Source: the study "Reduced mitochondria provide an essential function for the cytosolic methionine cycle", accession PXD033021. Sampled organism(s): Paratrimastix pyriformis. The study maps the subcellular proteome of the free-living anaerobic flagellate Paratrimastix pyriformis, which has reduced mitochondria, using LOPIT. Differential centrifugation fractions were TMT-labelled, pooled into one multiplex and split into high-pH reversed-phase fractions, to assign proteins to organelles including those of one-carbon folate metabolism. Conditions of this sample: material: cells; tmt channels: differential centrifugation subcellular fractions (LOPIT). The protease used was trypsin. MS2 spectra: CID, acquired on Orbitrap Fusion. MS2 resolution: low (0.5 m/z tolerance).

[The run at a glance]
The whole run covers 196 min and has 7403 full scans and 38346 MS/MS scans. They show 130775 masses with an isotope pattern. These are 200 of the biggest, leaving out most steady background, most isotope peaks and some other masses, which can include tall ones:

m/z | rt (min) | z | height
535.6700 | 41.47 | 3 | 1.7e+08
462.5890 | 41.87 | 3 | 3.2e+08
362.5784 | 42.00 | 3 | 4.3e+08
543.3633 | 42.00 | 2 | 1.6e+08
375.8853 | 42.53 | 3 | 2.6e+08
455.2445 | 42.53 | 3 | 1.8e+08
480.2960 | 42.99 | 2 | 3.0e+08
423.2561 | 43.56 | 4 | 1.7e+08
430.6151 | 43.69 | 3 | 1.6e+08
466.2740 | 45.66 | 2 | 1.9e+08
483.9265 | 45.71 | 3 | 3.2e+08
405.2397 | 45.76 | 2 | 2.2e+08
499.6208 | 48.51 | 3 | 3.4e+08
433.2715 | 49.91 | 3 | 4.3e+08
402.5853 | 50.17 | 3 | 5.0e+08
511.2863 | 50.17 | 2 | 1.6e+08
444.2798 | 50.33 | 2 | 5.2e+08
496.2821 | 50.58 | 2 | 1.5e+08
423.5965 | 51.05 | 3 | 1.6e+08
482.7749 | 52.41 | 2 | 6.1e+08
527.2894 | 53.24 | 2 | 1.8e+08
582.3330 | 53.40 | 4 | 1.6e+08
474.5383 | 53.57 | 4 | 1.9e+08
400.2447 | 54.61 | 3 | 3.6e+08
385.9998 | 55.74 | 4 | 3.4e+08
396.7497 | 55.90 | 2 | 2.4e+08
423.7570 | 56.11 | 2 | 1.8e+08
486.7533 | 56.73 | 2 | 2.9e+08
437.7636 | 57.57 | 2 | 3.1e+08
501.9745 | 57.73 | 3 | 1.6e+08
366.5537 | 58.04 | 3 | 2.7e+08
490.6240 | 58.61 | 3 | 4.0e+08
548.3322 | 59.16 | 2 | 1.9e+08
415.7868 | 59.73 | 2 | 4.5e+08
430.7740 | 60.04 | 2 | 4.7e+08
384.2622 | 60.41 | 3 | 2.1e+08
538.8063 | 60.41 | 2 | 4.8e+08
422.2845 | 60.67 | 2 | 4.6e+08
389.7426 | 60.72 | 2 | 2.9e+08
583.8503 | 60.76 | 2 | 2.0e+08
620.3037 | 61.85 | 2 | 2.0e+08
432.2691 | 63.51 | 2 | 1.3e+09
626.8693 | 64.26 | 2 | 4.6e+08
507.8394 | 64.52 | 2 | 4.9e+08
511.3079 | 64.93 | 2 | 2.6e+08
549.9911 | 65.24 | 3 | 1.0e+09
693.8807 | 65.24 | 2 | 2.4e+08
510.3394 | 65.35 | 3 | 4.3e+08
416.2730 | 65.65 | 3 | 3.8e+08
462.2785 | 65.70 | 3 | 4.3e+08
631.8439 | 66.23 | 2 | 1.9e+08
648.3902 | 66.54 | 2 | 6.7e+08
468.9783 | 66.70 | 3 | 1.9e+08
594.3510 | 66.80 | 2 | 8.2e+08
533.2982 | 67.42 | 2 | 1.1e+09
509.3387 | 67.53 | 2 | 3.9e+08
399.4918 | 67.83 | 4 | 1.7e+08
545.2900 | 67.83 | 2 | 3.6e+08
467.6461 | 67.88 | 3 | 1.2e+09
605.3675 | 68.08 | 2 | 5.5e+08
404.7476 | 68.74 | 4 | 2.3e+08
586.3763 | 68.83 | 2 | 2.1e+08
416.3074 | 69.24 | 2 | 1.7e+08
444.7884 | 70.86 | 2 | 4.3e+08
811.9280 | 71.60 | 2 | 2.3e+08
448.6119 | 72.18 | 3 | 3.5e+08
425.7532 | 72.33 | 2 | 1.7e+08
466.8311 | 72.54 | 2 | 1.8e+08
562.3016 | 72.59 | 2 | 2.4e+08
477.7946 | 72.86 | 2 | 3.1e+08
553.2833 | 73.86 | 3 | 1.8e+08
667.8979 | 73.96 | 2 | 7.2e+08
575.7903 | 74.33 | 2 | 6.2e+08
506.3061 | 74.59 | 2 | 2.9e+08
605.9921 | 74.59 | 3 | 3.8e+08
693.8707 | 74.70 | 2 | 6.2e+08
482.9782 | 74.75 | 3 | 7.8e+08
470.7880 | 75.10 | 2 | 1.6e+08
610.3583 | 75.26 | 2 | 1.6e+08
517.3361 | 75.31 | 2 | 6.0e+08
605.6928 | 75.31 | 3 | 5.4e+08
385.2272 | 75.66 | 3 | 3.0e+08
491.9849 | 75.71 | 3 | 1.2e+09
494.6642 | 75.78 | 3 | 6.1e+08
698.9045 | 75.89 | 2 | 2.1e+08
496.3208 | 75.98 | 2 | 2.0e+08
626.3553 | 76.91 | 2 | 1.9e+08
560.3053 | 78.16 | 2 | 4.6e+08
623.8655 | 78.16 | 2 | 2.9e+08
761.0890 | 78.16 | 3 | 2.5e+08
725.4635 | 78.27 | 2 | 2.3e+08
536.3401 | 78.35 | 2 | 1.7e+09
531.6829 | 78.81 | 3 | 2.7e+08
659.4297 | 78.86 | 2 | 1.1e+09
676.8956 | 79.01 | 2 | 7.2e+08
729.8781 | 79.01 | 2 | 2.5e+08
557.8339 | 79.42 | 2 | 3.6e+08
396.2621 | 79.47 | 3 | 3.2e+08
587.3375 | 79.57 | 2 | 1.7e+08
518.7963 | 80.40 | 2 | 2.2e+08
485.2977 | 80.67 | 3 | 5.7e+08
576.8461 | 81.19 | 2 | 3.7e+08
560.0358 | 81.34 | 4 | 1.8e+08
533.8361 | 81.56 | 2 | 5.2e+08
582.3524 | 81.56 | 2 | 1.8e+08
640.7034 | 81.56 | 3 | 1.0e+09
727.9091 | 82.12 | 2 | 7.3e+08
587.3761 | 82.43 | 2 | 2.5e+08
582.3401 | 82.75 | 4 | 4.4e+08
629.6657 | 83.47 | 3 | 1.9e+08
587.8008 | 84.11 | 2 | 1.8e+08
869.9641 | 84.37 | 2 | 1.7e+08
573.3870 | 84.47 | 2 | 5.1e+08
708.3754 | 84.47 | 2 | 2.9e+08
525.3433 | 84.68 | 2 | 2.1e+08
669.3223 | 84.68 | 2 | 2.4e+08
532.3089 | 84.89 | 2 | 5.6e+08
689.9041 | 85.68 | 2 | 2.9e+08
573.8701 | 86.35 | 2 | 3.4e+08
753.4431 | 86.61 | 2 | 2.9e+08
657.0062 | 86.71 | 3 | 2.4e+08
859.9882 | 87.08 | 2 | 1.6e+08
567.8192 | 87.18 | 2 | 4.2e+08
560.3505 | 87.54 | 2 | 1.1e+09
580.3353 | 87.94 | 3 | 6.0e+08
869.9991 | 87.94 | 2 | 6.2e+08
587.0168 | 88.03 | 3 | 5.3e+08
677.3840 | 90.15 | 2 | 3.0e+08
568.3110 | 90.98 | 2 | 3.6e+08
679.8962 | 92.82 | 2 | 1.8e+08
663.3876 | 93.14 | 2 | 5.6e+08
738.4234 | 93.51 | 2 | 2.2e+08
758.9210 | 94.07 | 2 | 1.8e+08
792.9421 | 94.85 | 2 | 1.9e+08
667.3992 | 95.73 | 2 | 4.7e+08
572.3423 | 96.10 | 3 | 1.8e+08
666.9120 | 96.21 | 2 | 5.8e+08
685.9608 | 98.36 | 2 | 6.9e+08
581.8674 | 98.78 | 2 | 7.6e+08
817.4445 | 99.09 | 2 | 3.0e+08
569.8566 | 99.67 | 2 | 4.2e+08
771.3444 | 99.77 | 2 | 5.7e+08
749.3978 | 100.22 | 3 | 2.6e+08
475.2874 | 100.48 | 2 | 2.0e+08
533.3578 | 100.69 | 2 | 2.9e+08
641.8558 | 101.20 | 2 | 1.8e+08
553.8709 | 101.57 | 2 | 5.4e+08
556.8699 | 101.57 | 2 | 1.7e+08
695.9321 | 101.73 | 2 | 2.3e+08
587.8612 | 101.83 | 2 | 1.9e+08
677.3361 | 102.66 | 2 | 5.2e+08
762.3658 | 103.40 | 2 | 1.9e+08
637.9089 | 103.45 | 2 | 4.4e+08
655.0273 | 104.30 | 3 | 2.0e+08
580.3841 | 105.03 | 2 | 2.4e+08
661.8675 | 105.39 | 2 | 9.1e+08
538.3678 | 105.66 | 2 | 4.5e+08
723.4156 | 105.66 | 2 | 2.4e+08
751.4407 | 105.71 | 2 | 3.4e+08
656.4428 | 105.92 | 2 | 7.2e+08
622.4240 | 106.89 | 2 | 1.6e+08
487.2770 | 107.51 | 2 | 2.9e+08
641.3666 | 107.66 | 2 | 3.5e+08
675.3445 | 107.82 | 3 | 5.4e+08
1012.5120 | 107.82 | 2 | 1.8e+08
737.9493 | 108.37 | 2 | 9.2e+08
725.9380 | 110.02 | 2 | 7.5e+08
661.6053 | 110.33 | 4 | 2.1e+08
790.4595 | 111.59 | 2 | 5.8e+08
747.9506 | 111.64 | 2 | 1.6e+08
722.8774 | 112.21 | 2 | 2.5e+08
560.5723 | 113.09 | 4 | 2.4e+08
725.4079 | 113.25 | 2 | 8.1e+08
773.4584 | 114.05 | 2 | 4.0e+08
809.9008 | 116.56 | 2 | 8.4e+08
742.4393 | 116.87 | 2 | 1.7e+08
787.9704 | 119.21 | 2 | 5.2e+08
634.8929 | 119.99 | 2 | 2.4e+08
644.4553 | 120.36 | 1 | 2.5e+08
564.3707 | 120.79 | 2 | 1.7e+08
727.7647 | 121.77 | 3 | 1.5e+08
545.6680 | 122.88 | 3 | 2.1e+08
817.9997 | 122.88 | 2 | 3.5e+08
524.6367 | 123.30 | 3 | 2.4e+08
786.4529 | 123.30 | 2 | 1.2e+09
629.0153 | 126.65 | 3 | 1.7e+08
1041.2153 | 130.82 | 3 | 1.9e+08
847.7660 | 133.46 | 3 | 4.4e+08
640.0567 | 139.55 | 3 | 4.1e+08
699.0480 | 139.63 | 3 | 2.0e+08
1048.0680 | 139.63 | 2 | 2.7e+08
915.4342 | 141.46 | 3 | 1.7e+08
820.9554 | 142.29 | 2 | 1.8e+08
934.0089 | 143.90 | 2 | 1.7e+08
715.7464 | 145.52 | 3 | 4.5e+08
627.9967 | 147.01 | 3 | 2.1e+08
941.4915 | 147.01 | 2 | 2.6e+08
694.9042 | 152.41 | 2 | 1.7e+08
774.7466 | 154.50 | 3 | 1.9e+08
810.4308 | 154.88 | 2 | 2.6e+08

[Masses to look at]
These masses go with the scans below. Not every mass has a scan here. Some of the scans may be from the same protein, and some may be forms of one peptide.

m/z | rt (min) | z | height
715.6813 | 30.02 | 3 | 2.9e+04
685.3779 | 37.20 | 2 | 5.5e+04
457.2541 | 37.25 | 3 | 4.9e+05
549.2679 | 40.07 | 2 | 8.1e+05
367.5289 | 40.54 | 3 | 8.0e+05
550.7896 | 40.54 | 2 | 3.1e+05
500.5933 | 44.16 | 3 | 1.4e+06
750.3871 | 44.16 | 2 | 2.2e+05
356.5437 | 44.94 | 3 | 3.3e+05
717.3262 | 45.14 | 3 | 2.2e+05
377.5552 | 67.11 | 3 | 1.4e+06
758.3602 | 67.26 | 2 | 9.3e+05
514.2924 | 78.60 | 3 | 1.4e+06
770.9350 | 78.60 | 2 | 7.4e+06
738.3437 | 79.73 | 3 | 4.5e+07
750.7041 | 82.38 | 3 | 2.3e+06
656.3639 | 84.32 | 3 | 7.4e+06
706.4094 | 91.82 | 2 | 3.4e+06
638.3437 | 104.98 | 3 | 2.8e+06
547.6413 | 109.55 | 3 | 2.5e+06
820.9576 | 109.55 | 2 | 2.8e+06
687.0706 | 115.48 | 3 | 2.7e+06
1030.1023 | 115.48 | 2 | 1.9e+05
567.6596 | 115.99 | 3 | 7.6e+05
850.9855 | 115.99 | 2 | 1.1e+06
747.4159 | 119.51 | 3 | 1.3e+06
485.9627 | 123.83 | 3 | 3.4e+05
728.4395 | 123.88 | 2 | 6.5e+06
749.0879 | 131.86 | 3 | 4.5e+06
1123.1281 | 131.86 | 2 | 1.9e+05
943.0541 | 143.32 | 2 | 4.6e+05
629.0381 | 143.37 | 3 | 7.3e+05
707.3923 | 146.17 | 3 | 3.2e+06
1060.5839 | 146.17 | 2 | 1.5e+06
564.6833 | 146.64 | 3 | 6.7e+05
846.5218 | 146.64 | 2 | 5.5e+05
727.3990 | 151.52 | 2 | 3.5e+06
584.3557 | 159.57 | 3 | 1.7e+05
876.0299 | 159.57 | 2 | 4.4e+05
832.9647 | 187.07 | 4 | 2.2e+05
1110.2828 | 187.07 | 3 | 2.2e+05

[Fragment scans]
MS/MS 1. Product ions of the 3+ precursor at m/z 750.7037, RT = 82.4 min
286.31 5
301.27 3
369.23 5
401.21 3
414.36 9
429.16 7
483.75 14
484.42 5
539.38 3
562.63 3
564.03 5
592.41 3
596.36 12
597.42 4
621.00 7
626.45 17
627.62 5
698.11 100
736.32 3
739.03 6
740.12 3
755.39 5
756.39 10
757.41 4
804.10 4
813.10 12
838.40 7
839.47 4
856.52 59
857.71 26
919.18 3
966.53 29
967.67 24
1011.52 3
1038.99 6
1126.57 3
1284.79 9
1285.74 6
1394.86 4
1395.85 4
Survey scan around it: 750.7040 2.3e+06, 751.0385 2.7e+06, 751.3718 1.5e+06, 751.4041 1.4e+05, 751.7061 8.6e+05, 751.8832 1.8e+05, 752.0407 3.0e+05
Ion assignments: y3 +GHR (369.23), y5 +GL (539.38), y6 +G (596.36), y7 +C(+57.02) (756.39), y9 +PI (966.53), y9^2+ (483.75), y10 +C(+57.02) (1126.57), y10^2+ (564.03), y11^2+ +G (592.41), y12^2+ +G (621.00), y14^2+ +PG (698.11), y16^2+ +ET (813.10), y18^2+ +PD (919.18), b1 +(+229.16)-A (301.27), b2 +L (414.36), b4 +PD (626.45), b5 +E (755.39), b11 (1284.79), b19^2+ (1038.99), b6-H2O (838.40), b13-H2O^2+ (739.03), b6 or b15^2+ (856.52), y6 M+1 (597.42), b4 M+1 (627.62), y7 M+1 (757.41), b6-H2O M+1 (839.47), b11 M+1 (1285.74)
Candidate peptides:
1. (+229.16)-ALPDETPGGGC(+57.02)PIC(+57.02)GGLGHR (0.99)
From: RNA helicase (PAPYR_702, A0ABQ8UW72)

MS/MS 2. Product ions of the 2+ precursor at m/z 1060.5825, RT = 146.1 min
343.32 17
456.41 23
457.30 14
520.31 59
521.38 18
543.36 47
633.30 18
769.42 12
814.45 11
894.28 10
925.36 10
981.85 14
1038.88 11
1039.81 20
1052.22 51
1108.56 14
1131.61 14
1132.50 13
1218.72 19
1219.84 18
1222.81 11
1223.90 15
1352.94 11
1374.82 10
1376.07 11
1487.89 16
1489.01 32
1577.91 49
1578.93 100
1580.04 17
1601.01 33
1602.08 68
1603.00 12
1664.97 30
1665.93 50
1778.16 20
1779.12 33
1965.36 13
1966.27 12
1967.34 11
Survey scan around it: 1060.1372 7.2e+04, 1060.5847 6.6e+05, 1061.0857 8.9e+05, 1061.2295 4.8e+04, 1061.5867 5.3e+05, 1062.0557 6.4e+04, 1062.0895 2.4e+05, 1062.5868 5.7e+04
Ion assignments: y4 (520.31), y5 +I (633.30), y9 (1108.56), y10 +N (1222.81), y13 +PEE (1577.91), y14 +S (1664.97), y15 +L (1778.16), b1 +(+229.16)-L (343.32), b2 +L (456.41), b3 +S (543.36), b5 +PE (769.42), b10 (1374.82), b11 +I (1487.89), b12 +I (1601.01), y4 M+1 (521.38)
Candidate peptides:
1. (+229.16)-LLSPEENSQFIIPTFR (0.99)
From: Serine/threonine-protein phosphatase 2A 65 kDa regulatory subunit A beta (PAPYR_3835, A0ABQ8ULQ0)

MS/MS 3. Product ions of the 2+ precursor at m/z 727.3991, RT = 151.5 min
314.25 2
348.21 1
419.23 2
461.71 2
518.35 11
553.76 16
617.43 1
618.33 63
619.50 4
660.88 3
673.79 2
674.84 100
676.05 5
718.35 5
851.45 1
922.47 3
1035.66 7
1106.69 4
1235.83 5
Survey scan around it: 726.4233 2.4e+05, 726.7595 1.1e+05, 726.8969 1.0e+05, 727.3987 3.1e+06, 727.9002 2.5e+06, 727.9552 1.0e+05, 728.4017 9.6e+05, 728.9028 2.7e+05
Ion assignments: y3 +EIS (348.21), y4 +A (419.23), b5 (851.45), b6 +A (922.47), b7 +L (1035.66), b7^2+ (518.35), b8 +A (1106.69), b9 +E (1235.83), p-H2O^2+ (718.35)
Candidate peptides:
1. (+229.16)-FFAQQALAEIS (0.90)
From: Serine/threonine-protein phosphatase 2A 65 kDa regulatory subunit A beta (PAPYR_3835, A0ABQ8ULQ0)

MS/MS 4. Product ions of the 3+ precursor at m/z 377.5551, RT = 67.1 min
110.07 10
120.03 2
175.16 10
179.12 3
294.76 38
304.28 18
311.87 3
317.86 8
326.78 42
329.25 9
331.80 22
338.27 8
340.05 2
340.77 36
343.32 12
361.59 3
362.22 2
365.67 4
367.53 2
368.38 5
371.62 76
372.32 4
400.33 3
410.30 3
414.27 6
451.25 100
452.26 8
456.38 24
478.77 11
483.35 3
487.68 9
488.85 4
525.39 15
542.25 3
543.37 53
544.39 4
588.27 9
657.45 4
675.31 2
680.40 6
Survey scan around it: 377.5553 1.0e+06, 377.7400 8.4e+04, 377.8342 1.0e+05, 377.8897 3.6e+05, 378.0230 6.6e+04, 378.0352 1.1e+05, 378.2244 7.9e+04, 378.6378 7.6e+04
Ion assignments: y1 +R (175.16), y2 +E (304.28), y3 +F (451.25), y4 +H (588.27), y4^2+ (294.76), y5 +S (675.31), y5^2+ (338.27), b1 +(+229.16)-L (343.32), b2 +L (456.38), b3 +S (543.37), b4 +H (680.40), b4^2+ (340.77), b5^2+ +F (414.27), b6^2+ +E (478.77), y5-H2O^2+ (329.25), b3-H2O (525.39), b4-H2O^2+ (331.80), p-H2O^3+ (371.62), imm. H (110.07), imm. F (120.03), y3 M+1 (452.26), b3 M+1 (544.39)
Candidate peptides:
1. (+229.16)-LLSHFER (0.99)
From: Nucleolar protein 10 (PAPYR_9278, A0ABQ8UDI8)

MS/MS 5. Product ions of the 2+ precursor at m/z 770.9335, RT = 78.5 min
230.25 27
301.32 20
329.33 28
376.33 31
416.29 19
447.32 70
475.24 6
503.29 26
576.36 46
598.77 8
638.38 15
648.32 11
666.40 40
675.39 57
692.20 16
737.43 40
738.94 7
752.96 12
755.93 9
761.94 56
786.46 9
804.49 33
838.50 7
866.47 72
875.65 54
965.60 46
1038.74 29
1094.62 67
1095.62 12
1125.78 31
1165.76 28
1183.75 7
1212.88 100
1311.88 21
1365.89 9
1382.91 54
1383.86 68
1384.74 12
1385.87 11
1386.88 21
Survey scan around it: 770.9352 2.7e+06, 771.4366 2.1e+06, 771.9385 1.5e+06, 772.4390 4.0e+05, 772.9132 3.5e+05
Ion assignments: y1 +K(+229.16) (376.33), y2 +A (447.32), y3 +E (576.36), y4 +V (675.39), y5 +E (804.49), y6 +A (875.65), y7 +Y (1038.74), y8 +S (1125.78), b1 +(+229.16)-V (329.33), b2 +S (416.29), b3 +S (503.29), b4 +Y (666.40), b5 +A (737.43), b6 +E (866.47), b7 +V (965.60), b8 +E (1094.62), b9 +A (1165.76), y5-H2O (786.46), b4-H2O (648.32), a1 (301.32), a3 (475.24), a4 (638.38), a6 (838.50), p-H2O^2+ (761.94), b8 M+1 (1095.62)
Candidate peptides:
1. (+229.16)-VSSYAEVEAK(+229.16) (0.99)
From: Kinesin-related protein 1 (PAPYR_4179, A0ABQ8UPZ6)

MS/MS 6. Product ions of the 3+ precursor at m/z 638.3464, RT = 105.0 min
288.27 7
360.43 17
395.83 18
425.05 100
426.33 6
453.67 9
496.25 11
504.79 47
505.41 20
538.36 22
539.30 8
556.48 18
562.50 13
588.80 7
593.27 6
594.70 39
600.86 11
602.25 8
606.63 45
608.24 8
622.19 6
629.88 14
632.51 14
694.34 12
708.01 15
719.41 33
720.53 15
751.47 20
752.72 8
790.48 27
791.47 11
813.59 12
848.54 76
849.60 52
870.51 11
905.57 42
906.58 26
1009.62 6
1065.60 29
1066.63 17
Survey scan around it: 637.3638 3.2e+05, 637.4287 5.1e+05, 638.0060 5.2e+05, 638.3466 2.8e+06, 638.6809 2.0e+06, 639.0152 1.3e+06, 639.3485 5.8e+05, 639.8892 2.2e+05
Ion assignments: y2 +LR (288.27), y4 +IH (538.36), y6 +GV (694.34), y7 +G (751.47), y8 +P (848.54), y8^2+ (425.05), y9^2+ +C(+57.02) (504.79), y10^2+ +D (562.50), b5 (719.41), b5^2+ (360.43), b6 +A (790.48), b6^2+ (395.83), b7 +D (905.57), b8 +C(+57.02) (1065.60), b14^2+ (813.59), y11-H2O^2+ (588.80), b11-H2O^2+ (629.88), p-H2O^3+ (632.51), y4 M+1 (539.30), b5 M+1 (720.53), b6 M+1 (791.47), y8 M+1 (849.60), b7 M+1 (906.58), b8 M+1 (1066.63)
Candidate peptides:
1. (+229.16)-FGTALADC(+57.02)PGGVIHLR (0.99)
From: Queuine tRNA-ribosyltransferase catalytic subunit 1 (PAPYR_5699, A0ABQ8UKM3)

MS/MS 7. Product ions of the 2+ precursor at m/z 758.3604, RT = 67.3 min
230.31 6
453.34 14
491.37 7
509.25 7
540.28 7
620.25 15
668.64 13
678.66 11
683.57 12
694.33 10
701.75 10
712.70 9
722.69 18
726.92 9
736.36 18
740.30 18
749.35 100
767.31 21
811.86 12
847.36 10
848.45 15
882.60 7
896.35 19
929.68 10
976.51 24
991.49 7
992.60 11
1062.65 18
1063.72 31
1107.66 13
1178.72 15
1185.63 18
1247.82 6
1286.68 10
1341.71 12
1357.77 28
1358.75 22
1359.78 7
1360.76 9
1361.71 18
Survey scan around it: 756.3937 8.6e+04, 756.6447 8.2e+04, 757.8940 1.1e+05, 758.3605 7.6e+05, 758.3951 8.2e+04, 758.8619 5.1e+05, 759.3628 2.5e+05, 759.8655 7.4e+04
Ion assignments: y6 (767.31), y9 +C(+57.02)EE (1185.63), b2 +(+229.16)-TC(+57.02) (491.37), b3 or y5 (620.25), y7 or b5 (896.35)
Candidate peptides:
1. (+229.16)-TC(+57.02)EEM(+15.99)FNRIA (0.98)
From: Kinesin-related protein 1 (PAPYR_4179, A0ABQ8UPZ6)

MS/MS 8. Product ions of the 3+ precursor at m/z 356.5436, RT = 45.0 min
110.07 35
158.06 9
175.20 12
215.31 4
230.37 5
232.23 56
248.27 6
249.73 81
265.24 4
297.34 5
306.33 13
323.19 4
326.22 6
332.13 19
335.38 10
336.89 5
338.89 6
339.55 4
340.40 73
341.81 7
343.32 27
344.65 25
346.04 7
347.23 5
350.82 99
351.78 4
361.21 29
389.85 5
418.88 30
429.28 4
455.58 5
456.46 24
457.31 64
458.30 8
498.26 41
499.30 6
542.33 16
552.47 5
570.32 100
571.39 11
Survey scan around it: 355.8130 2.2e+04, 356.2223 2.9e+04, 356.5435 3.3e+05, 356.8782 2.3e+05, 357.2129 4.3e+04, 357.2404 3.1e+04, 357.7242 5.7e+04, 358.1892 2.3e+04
Ion assignments: y1 +R (175.20), y2 +G (232.23), y3 +E (361.21), y4 +H (498.26), y4^2+ (249.73), y5^2+ +L (306.33), b1 +(+229.16)-L (343.32), b2 +N (457.31), b3 +L (570.32), b5^2+ +HE (418.88), y1-NH3 (158.06), b3-H2O (552.47), a2 (429.28), a3 (542.33), p-H2O^3+ (350.82), imm. H (110.07), b2 M+1 (458.30), y4 M+1 (499.30), b3 M+1 (571.39)
Candidate peptides:
1. (+229.16)-LNLHEGR (0.99)
From: Nucleolar protein 10 (PAPYR_9278, A0ABQ8UDI8)

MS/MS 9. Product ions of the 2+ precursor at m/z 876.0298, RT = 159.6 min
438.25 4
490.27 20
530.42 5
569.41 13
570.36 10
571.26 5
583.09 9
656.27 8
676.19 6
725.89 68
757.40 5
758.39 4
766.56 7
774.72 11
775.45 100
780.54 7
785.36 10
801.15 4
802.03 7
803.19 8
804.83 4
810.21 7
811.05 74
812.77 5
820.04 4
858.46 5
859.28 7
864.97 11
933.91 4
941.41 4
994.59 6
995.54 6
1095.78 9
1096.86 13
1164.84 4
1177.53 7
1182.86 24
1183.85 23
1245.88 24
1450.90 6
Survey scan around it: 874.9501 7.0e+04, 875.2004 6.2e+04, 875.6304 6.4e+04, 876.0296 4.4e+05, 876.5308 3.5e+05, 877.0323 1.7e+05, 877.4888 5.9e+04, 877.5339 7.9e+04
Ion assignments: y6 (569.41), y7 +S (656.27), y8 +T (757.40), y15 (1450.90), b4 (570.36), b6 +PL (780.54), b8 +TL (994.59), b9 +T (1095.78), b10 +S (1182.86), b10-H2O (1164.84)
Candidate peptides:
1. (+229.16)-ATPAPLTLTSPAVVAL (0.90)
From: Choice-of-anchor D domain (PAPYR_2452, A0ABQ8URC5)

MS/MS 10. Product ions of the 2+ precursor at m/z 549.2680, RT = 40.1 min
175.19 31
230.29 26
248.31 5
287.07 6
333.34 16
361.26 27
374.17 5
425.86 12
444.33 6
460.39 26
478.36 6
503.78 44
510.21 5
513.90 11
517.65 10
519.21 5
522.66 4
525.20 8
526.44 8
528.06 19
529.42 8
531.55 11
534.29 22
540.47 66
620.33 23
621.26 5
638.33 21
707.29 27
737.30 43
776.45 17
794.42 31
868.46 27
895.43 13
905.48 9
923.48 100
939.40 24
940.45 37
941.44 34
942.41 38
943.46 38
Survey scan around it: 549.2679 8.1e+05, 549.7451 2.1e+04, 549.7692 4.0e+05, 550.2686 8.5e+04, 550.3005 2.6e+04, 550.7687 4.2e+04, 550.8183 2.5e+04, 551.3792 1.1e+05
Ion assignments: y1 +R (175.19), y4 +SSE (478.36), y5 +C(+57.02) (638.33), y6 +V (737.30), b1 +(+229.16)-M (361.26), b2 +V (460.39), b3 +C(+57.02) (620.33), b4 +S (707.29), b5 +S (794.42), b6 +E (923.48), y2-NH3 (287.07), y3-NH3 (374.17), b5-H2O (776.45), b6-H2O (905.48), a1 (333.34), a6 (895.43), p-H2O^2+ (540.47)
Candidate peptides:
1. (+229.16)-MVC(+57.02)SSER (0.99)
From: Heat shock 70 kDa protein (PAPYR_5840, A0ABQ8UL59)

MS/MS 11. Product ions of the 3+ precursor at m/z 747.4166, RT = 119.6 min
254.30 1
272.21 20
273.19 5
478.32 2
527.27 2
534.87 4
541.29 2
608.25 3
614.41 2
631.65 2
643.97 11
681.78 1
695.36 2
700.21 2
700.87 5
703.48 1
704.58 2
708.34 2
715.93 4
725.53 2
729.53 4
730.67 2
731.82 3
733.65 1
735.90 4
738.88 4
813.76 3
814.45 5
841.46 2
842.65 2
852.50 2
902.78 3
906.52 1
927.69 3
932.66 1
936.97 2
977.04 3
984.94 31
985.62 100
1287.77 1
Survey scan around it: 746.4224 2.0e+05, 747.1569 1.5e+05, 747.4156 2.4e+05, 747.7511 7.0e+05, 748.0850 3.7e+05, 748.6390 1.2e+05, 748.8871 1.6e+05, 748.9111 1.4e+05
Ion assignments: y2 +PR (272.21), b7^2+ (534.87), b8^2+ +F (608.25), b9^2+ +A (643.97), b12^2+ +IVQ (814.45), b13^2+ +G (842.65), b15^2+ +GL (927.69), b16^2+ +D (984.94), b4-H2O (695.36)
Candidate peptides:
1. (+229.16)-RPTEQNLFAIVQGGLDPR (0.99)
From: Queuine tRNA-ribosyltransferase catalytic subunit 1 (PAPYR_5699, A0ABQ8UKM3)

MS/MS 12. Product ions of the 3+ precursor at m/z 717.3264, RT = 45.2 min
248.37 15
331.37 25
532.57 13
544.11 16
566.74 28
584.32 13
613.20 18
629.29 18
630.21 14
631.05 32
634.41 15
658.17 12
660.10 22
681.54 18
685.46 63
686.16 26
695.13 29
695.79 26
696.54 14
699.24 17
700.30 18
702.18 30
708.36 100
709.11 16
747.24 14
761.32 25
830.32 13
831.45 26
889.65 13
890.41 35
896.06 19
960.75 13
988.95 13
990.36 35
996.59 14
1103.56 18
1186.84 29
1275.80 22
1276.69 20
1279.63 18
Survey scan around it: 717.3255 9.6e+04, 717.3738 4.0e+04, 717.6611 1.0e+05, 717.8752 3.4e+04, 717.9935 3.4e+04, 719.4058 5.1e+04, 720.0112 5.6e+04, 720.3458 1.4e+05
Ion assignments: y7 (747.24), y12^2+ (631.05), y13^2+ +E (695.79), y14^2+ +M (761.32), b4 (629.29), b11^2+ (702.18), b13^2+ +EE (831.45), b14^2+ +E (896.06), y11^2+ or b9^2+ (566.74)
Candidate peptides:
1. (+229.16)-AQAEMEEGGRDEEEAGGR (0.90)
From: Nucleolar protein 10 (PAPYR_9278, A0ABQ8UDI8)

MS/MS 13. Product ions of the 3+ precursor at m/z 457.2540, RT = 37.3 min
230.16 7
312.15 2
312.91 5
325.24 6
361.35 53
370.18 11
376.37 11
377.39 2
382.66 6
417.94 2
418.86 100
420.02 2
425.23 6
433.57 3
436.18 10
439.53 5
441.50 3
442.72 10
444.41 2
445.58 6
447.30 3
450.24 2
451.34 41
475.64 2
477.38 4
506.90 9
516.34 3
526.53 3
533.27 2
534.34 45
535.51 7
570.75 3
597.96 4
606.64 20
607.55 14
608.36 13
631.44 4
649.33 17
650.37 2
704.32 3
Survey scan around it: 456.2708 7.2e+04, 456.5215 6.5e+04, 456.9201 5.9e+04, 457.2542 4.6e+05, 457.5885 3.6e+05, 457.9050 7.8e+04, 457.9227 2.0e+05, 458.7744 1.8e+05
Ion assignments: y1 +K(+229.16) (376.37), y2 +T (477.38), y3 +G (534.34), y4 +D (649.33), y4^2+ (325.24), b3 +(+229.16)-RYG (606.64), b4^2+ +D (361.35), b5^2+ +D (418.86), b6^2+ +G (447.30), y3-H2O (516.34), p-H2O^3+ (451.34), y1 M+1 (377.39), y3 M+1 (535.51), y4 M+1 (650.37)
Candidate peptides:
1. (+229.16)-RYGDDGTK(+229.16) (0.99)
From: Heat shock 70 kDa protein (PAPYR_5840, A0ABQ8UL59)

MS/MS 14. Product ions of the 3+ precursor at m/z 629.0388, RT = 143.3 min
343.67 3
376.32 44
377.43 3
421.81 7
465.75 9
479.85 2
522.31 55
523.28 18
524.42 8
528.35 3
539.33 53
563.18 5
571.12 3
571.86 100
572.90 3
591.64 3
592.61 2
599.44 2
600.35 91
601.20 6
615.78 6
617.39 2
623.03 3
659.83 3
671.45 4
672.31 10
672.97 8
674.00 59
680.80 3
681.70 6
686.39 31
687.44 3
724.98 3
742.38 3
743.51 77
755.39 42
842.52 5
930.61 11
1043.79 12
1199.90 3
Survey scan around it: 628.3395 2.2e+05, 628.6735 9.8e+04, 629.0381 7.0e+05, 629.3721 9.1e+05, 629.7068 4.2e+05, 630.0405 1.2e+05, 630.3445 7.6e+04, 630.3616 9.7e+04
Ion assignments: y1 +K(+229.16) (376.32), y2 +Y (539.33), y3 +F (686.39), y3^2+ (343.67), y4 +G (743.51), y5 +V (842.52), y5^2+ (421.81), b3 +(+229.16)-LNA (528.35), b7 (930.61), b7^2+ (465.75), b8 +L (1043.79), b8^2+ (522.31), b9^2+ +V (571.86), b10^2+ +G (600.35), b11^2+ +F (674.00), b12^2+ +Y (755.39), y1 M+1 (377.43), y3 M+1 (687.44)
Candidate peptides:
1. (+229.16)-LNAPTFGLVGFYK(+229.16) (0.99)
From: Choice-of-anchor D domain (PAPYR_2452, A0ABQ8URC5)

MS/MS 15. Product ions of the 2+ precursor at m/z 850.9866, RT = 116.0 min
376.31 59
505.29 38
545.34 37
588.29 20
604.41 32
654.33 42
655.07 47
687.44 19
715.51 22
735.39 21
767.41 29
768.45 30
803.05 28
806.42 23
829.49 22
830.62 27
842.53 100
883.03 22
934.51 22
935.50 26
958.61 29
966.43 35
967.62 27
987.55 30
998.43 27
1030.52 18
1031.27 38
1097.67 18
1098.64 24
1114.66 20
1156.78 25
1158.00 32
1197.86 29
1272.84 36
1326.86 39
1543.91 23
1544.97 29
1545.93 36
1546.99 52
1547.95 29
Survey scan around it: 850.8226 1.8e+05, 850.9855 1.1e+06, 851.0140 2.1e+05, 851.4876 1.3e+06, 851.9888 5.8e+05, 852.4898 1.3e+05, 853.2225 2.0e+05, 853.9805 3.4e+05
Ion assignments: y1 +K(+229.16) (376.31), y2 +E (505.29), y3 +V (604.41), y4 +Y (767.41), y6 +AQ (966.43), b4 (588.29), b5 +F (735.39), b6 +A (806.42), b7 +Q (934.51), b8 +Y (1097.67), y6 M+1 (967.62)
Candidate peptides:
1. (+229.16)-SLGTFAQYVEK(+229.16) (0.99)
From: Serine/threonine-protein phosphatase 2A 65 kDa regulatory subunit A beta (PAPYR_3835, A0ABQ8ULQ0)

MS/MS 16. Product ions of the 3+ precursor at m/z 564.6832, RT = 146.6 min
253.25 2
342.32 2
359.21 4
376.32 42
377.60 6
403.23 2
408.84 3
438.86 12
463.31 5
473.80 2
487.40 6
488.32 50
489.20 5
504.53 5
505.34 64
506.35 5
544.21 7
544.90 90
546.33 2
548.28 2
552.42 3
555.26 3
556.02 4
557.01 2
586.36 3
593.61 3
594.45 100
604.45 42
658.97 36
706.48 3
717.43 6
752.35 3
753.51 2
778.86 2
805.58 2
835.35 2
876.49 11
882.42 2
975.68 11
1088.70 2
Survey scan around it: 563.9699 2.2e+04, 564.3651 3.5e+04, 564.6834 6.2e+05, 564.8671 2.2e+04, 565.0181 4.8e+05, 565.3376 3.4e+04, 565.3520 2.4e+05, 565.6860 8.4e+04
Ion assignments: y1 +K(+229.16) (376.32), y2 +E (505.34), y2^2+ (253.25), y3 +V (604.45), y4 +L (717.43), y5^2+ +V (408.84), b4 (706.48), b5 +V (805.58), b5^2+ (403.23), b6 +A (876.49), b6^2+ (438.86), b7 +V (975.68), b7^2+ (488.32), b8 +L (1088.70), b8^2+ (544.90), b9^2+ +V (594.45), b10^2+ +E (658.97), y2-H2O (487.40), y2 M+1 (506.35)
Candidate peptides:
1. (+229.16)-YVDVVAVLVEK(+229.16) (0.99)
From: Heat shock 70 kDa protein (PAPYR_5840, A0ABQ8UL59)

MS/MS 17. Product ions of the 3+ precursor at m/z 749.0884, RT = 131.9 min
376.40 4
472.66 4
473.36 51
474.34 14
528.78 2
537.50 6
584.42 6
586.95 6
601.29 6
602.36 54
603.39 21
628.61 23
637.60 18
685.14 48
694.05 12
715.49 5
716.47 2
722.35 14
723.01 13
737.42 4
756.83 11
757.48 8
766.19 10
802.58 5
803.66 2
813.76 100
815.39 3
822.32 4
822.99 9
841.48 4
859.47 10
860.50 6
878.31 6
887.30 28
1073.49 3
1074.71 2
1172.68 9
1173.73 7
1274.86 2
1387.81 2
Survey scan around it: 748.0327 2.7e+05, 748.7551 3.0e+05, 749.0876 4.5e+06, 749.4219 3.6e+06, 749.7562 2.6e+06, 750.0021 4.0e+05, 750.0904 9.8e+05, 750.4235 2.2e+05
Ion assignments: y1 +K(+229.16) (376.40), y2 +P (473.36), y3 +E (602.36), y4 +I (715.49), y5 +S (802.58), y6 +G (859.47), b7 (1073.49), b9^2+ +VT (637.60), b10^2+ +L (694.05), b11^2+ +G (722.35), b12^2+ +S (766.19), b14^2+ +IE (887.30), y3-H2O (584.42), y6-H2O (841.48), b9-H2O^2+ (628.61), b10-H2O^2+ (685.14), b12-H2O^2+ (756.83), b13-H2O^2+ (813.76), y9 or b8 (1172.68), y2 M+1 (474.34), y3 M+1 (603.39), y4 M+1 (716.47), y5 M+1 (803.66), y6 M+1 (860.50)
Candidate peptides:
1. (+229.16)-IWTQDEAVTLGSIEPK(+229.16) (0.99)
From: Nucleolar protein 10 (PAPYR_9278, A0ABQ8UDI8)

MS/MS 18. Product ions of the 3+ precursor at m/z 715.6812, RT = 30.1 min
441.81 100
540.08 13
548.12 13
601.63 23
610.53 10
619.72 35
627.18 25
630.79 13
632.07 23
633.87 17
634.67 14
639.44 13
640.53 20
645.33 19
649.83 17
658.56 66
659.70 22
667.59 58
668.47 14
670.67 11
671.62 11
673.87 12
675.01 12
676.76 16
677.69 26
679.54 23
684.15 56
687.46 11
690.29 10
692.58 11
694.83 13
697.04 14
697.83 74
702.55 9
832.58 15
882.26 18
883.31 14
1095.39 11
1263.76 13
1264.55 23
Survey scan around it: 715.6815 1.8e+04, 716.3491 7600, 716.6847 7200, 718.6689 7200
Ion assignments: no assignments
Candidate peptides: unidentified

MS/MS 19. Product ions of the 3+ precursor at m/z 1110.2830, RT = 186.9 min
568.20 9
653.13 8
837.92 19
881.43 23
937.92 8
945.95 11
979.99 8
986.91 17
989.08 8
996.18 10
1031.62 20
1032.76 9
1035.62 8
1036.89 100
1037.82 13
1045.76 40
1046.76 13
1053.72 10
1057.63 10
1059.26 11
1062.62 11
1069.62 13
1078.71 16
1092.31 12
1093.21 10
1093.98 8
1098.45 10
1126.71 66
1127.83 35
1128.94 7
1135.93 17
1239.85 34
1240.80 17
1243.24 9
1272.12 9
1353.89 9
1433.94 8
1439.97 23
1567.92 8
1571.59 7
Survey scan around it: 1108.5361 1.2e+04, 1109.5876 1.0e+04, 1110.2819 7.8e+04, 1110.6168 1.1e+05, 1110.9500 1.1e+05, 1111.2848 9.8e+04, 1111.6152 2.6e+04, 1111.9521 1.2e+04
Ion assignments: y10 (1126.71), y11 +L (1239.85), y13 +SL (1439.97), y14 +Q (1567.92), y19^2+ (1069.62), y20^2+ +G (1098.45), b7 (1035.62), b8^2+ +V (568.20), b10^2+ +GI (653.13), b11 +E (1433.94), b14^2+ +QLS (881.43), b15^2+ +Q (945.95), b16^2+ +S (989.08), b17^2+ +L (1045.76), b17-H2O^2+ (1036.89), y10 M+1 (1127.83), y11 M+1 (1240.80)
Candidate peptides:
1. (+229.16)-LEHVNNVVGIEQLSQSLLPAIIELAEDR (0.90)
From: Serine/threonine-protein phosphatase 2A 65 kDa regulatory subunit A beta (PAPYR_3835, A0ABQ8ULQ0)

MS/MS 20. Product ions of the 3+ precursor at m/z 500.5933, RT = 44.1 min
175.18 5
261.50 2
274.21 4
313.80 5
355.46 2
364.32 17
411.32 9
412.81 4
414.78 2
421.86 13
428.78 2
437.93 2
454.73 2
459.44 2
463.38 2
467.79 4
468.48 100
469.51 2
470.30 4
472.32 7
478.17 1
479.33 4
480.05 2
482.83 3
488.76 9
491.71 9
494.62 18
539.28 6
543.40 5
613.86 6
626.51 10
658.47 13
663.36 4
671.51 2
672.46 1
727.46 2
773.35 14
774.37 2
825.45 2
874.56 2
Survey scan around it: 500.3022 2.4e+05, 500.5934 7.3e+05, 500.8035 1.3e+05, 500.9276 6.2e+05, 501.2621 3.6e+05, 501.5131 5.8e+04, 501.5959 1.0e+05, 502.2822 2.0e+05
Ion assignments: y1 +R (175.18), y2 +V (274.21), y3 +H (411.32), y4 +Q (539.28), y5 +S (626.51), y5^2+ (313.80), y6 +T (727.46), y6^2+ (364.32), y7^2+ +D (421.86), y8^2+ +D (479.33), b2 +(+229.16)-EL (472.32), b3 +A (543.40), b4 +D (658.47), b5 +D (773.35), b6 +T (874.56), b6^2+ (437.93), b9^2+ +SQH (613.86), b10^2+ +V (663.36), y7-NH3 (825.45), y7-H2O^2+ (412.81), y8-H2O^2+ (470.30), b6-H2O^2+ (428.78), p-H2O^3+ (494.62), b5 M+1 (774.37)
Candidate peptides:
1. (+229.16)-ELADDTSQHVR (0.99)
From: Serine/threonine-protein phosphatase 2A 65 kDa regulatory subunit A beta (PAPYR_3835, A0ABQ8ULQ0)

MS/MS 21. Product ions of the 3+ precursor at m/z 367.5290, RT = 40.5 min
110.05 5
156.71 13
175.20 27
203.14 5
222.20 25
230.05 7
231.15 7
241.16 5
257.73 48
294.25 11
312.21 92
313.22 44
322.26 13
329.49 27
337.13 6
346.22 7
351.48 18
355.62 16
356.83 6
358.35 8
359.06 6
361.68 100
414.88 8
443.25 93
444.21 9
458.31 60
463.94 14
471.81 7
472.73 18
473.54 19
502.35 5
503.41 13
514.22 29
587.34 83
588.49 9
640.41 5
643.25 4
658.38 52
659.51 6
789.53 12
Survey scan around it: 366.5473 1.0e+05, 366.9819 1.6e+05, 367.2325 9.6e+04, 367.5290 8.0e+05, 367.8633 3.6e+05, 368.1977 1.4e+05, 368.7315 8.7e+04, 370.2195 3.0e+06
Ion assignments: y1 +R (175.20), y2 +H (312.21), y2^2+ (156.71), y3 +M (443.25), y3^2+ (222.20), y4 +A (514.22), y4^2+ (257.73), y5 +E (643.25), y5^2+ (322.26), b2 +(+229.16)-VE (458.31), b3 +E (587.34), b4 +A (658.38), b5 +M (789.53), b6^2+ +H (463.94), b4-H2O (640.41), y2-H2O or b3^2+ (294.25), p-H2O^3+ (361.68), imm. H (110.05), y3 M+1 (444.21), b3 M+1 (588.49), b4 M+1 (659.51)
Candidate peptides:
1. (+229.16)-VEEAMHR (0.99)
From: Queuine tRNA-ribosyltransferase catalytic subunit 1 (PAPYR_5699, A0ABQ8UKM3)

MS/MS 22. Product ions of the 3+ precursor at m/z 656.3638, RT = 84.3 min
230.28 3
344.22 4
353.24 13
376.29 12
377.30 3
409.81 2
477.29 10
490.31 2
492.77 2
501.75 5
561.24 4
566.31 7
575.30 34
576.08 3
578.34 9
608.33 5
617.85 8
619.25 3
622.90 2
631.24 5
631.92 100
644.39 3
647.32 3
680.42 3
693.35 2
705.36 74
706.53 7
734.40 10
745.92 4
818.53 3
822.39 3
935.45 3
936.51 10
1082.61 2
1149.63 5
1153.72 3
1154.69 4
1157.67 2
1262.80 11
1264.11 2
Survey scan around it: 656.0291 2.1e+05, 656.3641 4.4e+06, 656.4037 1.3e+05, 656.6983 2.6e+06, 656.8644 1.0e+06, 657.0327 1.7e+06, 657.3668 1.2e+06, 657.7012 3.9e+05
Ion assignments: y1 +K(+229.16) (376.29), y2 +T (477.29), y3 +M (608.33), y4^2+ +P (353.24), y5 +I (818.53), y5^2+ (409.81), b8^2+ (501.75), b9 +F (1149.63), b9^2+ (575.30), b10 +I (1262.80), b10^2+ (631.92), b11^2+ +P (680.42), b12^2+ +M (745.92), b8-H2O^2+ (492.77), b9-H2O^2+ (566.31), b10-H2O^2+ (622.90), y4 or y11^2+ (705.36), y1 M+1 (377.30)
Candidate peptides:
1. (+229.16)-RGDQAASSFIPMTK(+229.16) (0.90)
From: Heat shock 70 kDa protein (PAPYR_5840, A0ABQ8UL59)

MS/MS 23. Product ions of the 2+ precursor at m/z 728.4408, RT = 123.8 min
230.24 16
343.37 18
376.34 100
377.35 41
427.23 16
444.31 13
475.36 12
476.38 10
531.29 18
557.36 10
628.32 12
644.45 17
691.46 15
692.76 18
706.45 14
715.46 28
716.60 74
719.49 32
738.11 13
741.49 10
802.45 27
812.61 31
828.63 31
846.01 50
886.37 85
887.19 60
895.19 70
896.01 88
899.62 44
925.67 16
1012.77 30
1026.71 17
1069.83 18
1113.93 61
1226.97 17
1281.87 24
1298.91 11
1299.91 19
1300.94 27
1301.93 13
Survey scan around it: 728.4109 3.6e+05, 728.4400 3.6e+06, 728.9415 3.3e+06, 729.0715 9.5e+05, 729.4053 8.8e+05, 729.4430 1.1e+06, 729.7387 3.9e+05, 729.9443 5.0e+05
Ion assignments: y4 (444.31), y5 +L (557.36), y6 +A (628.32), y7 +L (741.49), y8 +A (812.61), y9 +I (925.67), y10 +T (1026.71), b1 +(+229.16)-L (343.37), b3 +ST (531.29), b4 +I (644.45), b5 +A (715.46), b6 +L (828.63), b7 +A (899.62), b8 +L (1012.77), b9 +G (1069.83), b11 +PD (1281.87), y4-NH3 (427.23), p-H2O^2+ (719.49)
Candidate peptides:
1. (+229.16)-LSTIALALGPDR (0.99)
From: Serine/threonine-protein phosphatase 2A 65 kDa regulatory subunit A beta (PAPYR_3835, A0ABQ8ULQ0)

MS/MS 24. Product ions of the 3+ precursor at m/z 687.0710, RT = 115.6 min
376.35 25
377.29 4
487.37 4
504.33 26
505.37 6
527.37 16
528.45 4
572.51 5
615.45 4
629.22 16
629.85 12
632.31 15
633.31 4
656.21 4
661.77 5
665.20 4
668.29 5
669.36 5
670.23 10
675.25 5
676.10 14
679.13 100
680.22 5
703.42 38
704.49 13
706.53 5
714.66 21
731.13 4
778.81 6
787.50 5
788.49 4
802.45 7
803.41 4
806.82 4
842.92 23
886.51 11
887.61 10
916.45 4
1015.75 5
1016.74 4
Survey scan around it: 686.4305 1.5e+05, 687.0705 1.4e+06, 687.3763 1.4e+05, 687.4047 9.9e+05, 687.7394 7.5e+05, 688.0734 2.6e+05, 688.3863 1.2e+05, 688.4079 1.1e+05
Ion assignments: y1 +K(+229.16) (376.35), y2 +Q (504.33), y3 +Q (632.31), y4 +A (703.42), y5 +V (802.45), y6 +N (916.45), b3 +(+229.16)-ALL (527.37), b5 +PY (787.50), b6 +V (886.51), b8^2+ +EQ (572.51), b9^2+ +N (629.22), b10^2+ +V (679.13), b11^2+ +A (714.66), b13^2+ +QQ (842.92), y2-NH3 (487.37), y3-NH3 (615.45), y1 M+1 (377.29), y2 M+1 (505.37), b3 M+1 (528.45), y3 M+1 (633.31), y4 M+1 (704.49), y5 M+1 (803.41)
Candidate peptides:
1. (+229.16)-ALLPYVEQNVAQQK(+229.16) (0.99)
From: Serine/threonine-protein phosphatase 2A 65 kDa regulatory subunit A beta (PAPYR_3835, A0ABQ8ULQ0)

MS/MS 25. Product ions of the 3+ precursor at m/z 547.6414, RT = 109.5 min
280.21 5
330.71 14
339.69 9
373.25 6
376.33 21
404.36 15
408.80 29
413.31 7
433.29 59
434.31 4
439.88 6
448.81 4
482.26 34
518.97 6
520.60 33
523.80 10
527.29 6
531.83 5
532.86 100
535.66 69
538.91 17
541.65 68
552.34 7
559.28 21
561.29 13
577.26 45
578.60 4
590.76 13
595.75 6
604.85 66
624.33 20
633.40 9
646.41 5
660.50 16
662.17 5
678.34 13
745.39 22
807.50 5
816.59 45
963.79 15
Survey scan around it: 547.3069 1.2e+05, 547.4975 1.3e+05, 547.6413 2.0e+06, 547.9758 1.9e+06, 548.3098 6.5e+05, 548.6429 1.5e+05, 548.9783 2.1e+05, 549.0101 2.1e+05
Ion assignments: y1 +K(+229.16) (376.33), y2 +G (433.29), y3 +S (520.60), y4 +G (577.26), y5 +T (678.34), y5^2+ (339.69), y6^2+ +F (413.31), y7^2+ +A (448.81), y9^2+ +GV (527.29), b4 (646.41), b5 +V (745.39), b6 +A (816.59), b6^2+ (408.80), b7 +F (963.79), b7^2+ (482.26), b8^2+ +T (532.86), b10^2+ +GS (604.85), b11^2+ +G (633.40), y4-H2O (559.28), y5-H2O (660.50), y6-H2O (807.50), y6-H2O^2+ (404.36), y7-H2O^2+ (439.88), b8-H2O^2+ (523.80), b9-H2O^2+ (552.34), b10-H2O^2+ (595.75), b11-H2O^2+ (624.33), b9^2+ or a3 (561.29), p-H2O^3+ (541.65), y2 M+1 (434.31)
Candidate peptides:
1. (+229.16)-DMIGVAFTGSGK(+229.16) (0.99)
From: RNA helicase (PAPYR_702, A0ABQ8UW72)

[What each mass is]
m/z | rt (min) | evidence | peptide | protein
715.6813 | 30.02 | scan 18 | not assigned | -
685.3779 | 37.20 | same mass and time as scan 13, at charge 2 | (+229.16)-RYGDDGTK(+229.16) | Heat shock 70 kDa protein (A0ABQ8UL59)
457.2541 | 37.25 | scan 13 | (+229.16)-RYGDDGTK(+229.16) | Heat shock 70 kDa protein (A0ABQ8UL59)
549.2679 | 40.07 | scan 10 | (+229.16)-MVC(+57.02)SSER | Heat shock 70 kDa protein (A0ABQ8UL59)
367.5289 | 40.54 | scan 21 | (+229.16)-VEEAMHR | Queuine tRNA-ribosyltransferase catalytic subunit 1 (A0ABQ8UKM3)
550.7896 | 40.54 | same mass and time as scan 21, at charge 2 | (+229.16)-VEEAMHR | Queuine tRNA-ribosyltransferase catalytic subunit 1 (A0ABQ8UKM3)
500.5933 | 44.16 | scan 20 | (+229.16)-ELADDTSQHVR | Serine/threonine-protein phosphatase 2A 65 kDa regulatory subunit A beta (A0ABQ8ULQ0)
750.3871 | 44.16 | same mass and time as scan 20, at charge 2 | (+229.16)-ELADDTSQHVR | Serine/threonine-protein phosphatase 2A 65 kDa regulatory subunit A beta (A0ABQ8ULQ0)
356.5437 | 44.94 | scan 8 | (+229.16)-LNLHEGR | Nucleolar protein 10 (A0ABQ8UDI8)
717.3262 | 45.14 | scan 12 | (+229.16)-AQAEMEEGGRDEEEAGGR | Nucleolar protein 10 (A0ABQ8UDI8)
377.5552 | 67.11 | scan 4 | (+229.16)-LLSHFER | Nucleolar protein 10 (A0ABQ8UDI8)
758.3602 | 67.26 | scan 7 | (+229.16)-TC(+57.02)EEM(+15.99)FNRIA | Kinesin-related protein 1 (A0ABQ8UPZ6)
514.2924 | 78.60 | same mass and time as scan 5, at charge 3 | (+229.16)-VSSYAEVEAK(+229.16) | Kinesin-related protein 1 (A0ABQ8UPZ6)
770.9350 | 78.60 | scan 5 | (+229.16)-VSSYAEVEAK(+229.16) | Kinesin-related protein 1 (A0ABQ8UPZ6)
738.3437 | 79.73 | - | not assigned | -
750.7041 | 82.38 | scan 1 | (+229.16)-ALPDETPGGGC(+57.02)PIC(+57.02)GGLGHR | RNA helicase (A0ABQ8UW72)
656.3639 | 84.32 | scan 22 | (+229.16)-RGDQAASSFIPMTK(+229.16) | Heat shock 70 kDa protein (A0ABQ8UL59)
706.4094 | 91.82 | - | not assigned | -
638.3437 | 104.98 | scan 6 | (+229.16)-FGTALADC(+57.02)PGGVIHLR | Queuine tRNA-ribosyltransferase catalytic subunit 1 (A0ABQ8UKM3)
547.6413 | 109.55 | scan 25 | (+229.16)-DMIGVAFTGSGK(+229.16) | RNA helicase (A0ABQ8UW72)
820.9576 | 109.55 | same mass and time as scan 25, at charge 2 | (+229.16)-DMIGVAFTGSGK(+229.16) | RNA helicase (A0ABQ8UW72)
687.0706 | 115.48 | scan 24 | (+229.16)-ALLPYVEQNVAQQK(+229.16) | Serine/threonine-protein phosphatase 2A 65 kDa regulatory subunit A beta (A0ABQ8ULQ0)
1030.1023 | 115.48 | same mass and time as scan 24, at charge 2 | (+229.16)-ALLPYVEQNVAQQK(+229.16) | Serine/threonine-protein phosphatase 2A 65 kDa regulatory subunit A beta (A0ABQ8ULQ0)
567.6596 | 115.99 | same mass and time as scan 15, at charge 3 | (+229.16)-SLGTFAQYVEK(+229.16) | Serine/threonine-protein phosphatase 2A 65 kDa regulatory subunit A beta (A0ABQ8ULQ0)
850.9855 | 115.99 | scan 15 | (+229.16)-SLGTFAQYVEK(+229.16) | Serine/threonine-protein phosphatase 2A 65 kDa regulatory subunit A beta (A0ABQ8ULQ0)
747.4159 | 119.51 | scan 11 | (+229.16)-RPTEQNLFAIVQGGLDPR | Queuine tRNA-ribosyltransferase catalytic subunit 1 (A0ABQ8UKM3)
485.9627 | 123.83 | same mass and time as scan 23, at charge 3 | (+229.16)-LSTIALALGPDR | Serine/threonine-protein phosphatase 2A 65 kDa regulatory subunit A beta (A0ABQ8ULQ0)
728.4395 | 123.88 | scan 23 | (+229.16)-LSTIALALGPDR | Serine/threonine-protein phosphatase 2A 65 kDa regulatory subunit A beta (A0ABQ8ULQ0)
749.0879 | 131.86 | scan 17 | (+229.16)-IWTQDEAVTLGSIEPK(+229.16) | Nucleolar protein 10 (A0ABQ8UDI8)
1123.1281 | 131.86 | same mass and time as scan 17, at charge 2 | (+229.16)-IWTQDEAVTLGSIEPK(+229.16) | Nucleolar protein 10 (A0ABQ8UDI8)
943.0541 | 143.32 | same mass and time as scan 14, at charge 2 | (+229.16)-LNAPTFGLVGFYK(+229.16) | Choice-of-anchor D domain (A0ABQ8URC5)
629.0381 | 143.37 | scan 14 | (+229.16)-LNAPTFGLVGFYK(+229.16) | Choice-of-anchor D domain (A0ABQ8URC5)
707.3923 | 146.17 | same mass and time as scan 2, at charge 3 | (+229.16)-LLSPEENSQFIIPTFR | Serine/threonine-protein phosphatase 2A 65 kDa regulatory subunit A beta (A0ABQ8ULQ0)
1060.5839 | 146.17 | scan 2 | (+229.16)-LLSPEENSQFIIPTFR | Serine/threonine-protein phosphatase 2A 65 kDa regulatory subunit A beta (A0ABQ8ULQ0)
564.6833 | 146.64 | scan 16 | (+229.16)-YVDVVAVLVEK(+229.16) | Heat shock 70 kDa protein (A0ABQ8UL59)
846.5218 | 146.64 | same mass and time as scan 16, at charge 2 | (+229.16)-YVDVVAVLVEK(+229.16) | Heat shock 70 kDa protein (A0ABQ8UL59)
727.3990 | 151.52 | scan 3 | (+229.16)-FFAQQALAEIS | Serine/threonine-protein phosphatase 2A 65 kDa regulatory subunit A beta (A0ABQ8ULQ0)
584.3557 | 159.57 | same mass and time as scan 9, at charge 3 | (+229.16)-ATPAPLTLTSPAVVAL | Choice-of-anchor D domain (A0ABQ8URC5)
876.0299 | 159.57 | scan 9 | (+229.16)-ATPAPLTLTSPAVVAL | Choice-of-anchor D domain (A0ABQ8URC5)
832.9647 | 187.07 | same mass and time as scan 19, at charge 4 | (+229.16)-LEHVNNVVGIEQLSQSLLPAIIELAEDR | Serine/threonine-protein phosphatase 2A 65 kDa regulatory subunit A beta (A0ABQ8ULQ0)
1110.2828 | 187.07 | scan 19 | (+229.16)-LEHVNNVVGIEQLSQSLLPAIIELAEDR | Serine/threonine-protein phosphatase 2A 65 kDa regulatory subunit A beta (A0ABQ8ULQ0)

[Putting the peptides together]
- Scans 1 and 25: 2 peptides of RNA helicase (PAPYR_702, A0ABQ8UW72). These scans cover residues 211-222 and 568-587 of its 614 residues.
- Scans 2, 3, 15, 19, 20, 23 and 24: 7 peptides of Serine/threonine-protein phosphatase 2A 65 kDa regulatory subunit A beta (PAPYR_3835, A0ABQ8ULQ0). These scans cover residues 42-53, 195-205, 244-259, 338-348, 394-421, 552-565 and 584-594 of its 594 residues.
- Scans 4, 8, 12 and 17: 4 peptides of Nucleolar protein 10 (PAPYR_9278, A0ABQ8UDI8). These scans cover residues 158-164, 297-312, 719-725 and 892-909 of its 1216 residues.
- Scans 5 and 7: 2 peptides of Kinesin-related protein 1 (PAPYR_4179, A0ABQ8UPZ6). These scans cover residues 117-126 and 201-210 of its 584 residues.
- Scans 6, 11 and 21: 3 peptides of Queuine tRNA-ribosyltransferase catalytic subunit 1 (PAPYR_5699, A0ABQ8UKM3). These scans cover residues 178-184, 198-215 and 298-313 of its 439 residues.
- Scans 9 and 14: 2 peptides of Choice-of-anchor D domain (PAPYR_2452, A0ABQ8URC5). These scans cover residues 116-128 and 1452-1467 of its 2863 residues.
- Scans 10, 13, 16 and 22: 4 peptides of Heat shock 70 kDa protein (PAPYR_5840, A0ABQ8UL59). These scans cover residues 480-498, 504-517 and 526-532 of its 593 residues.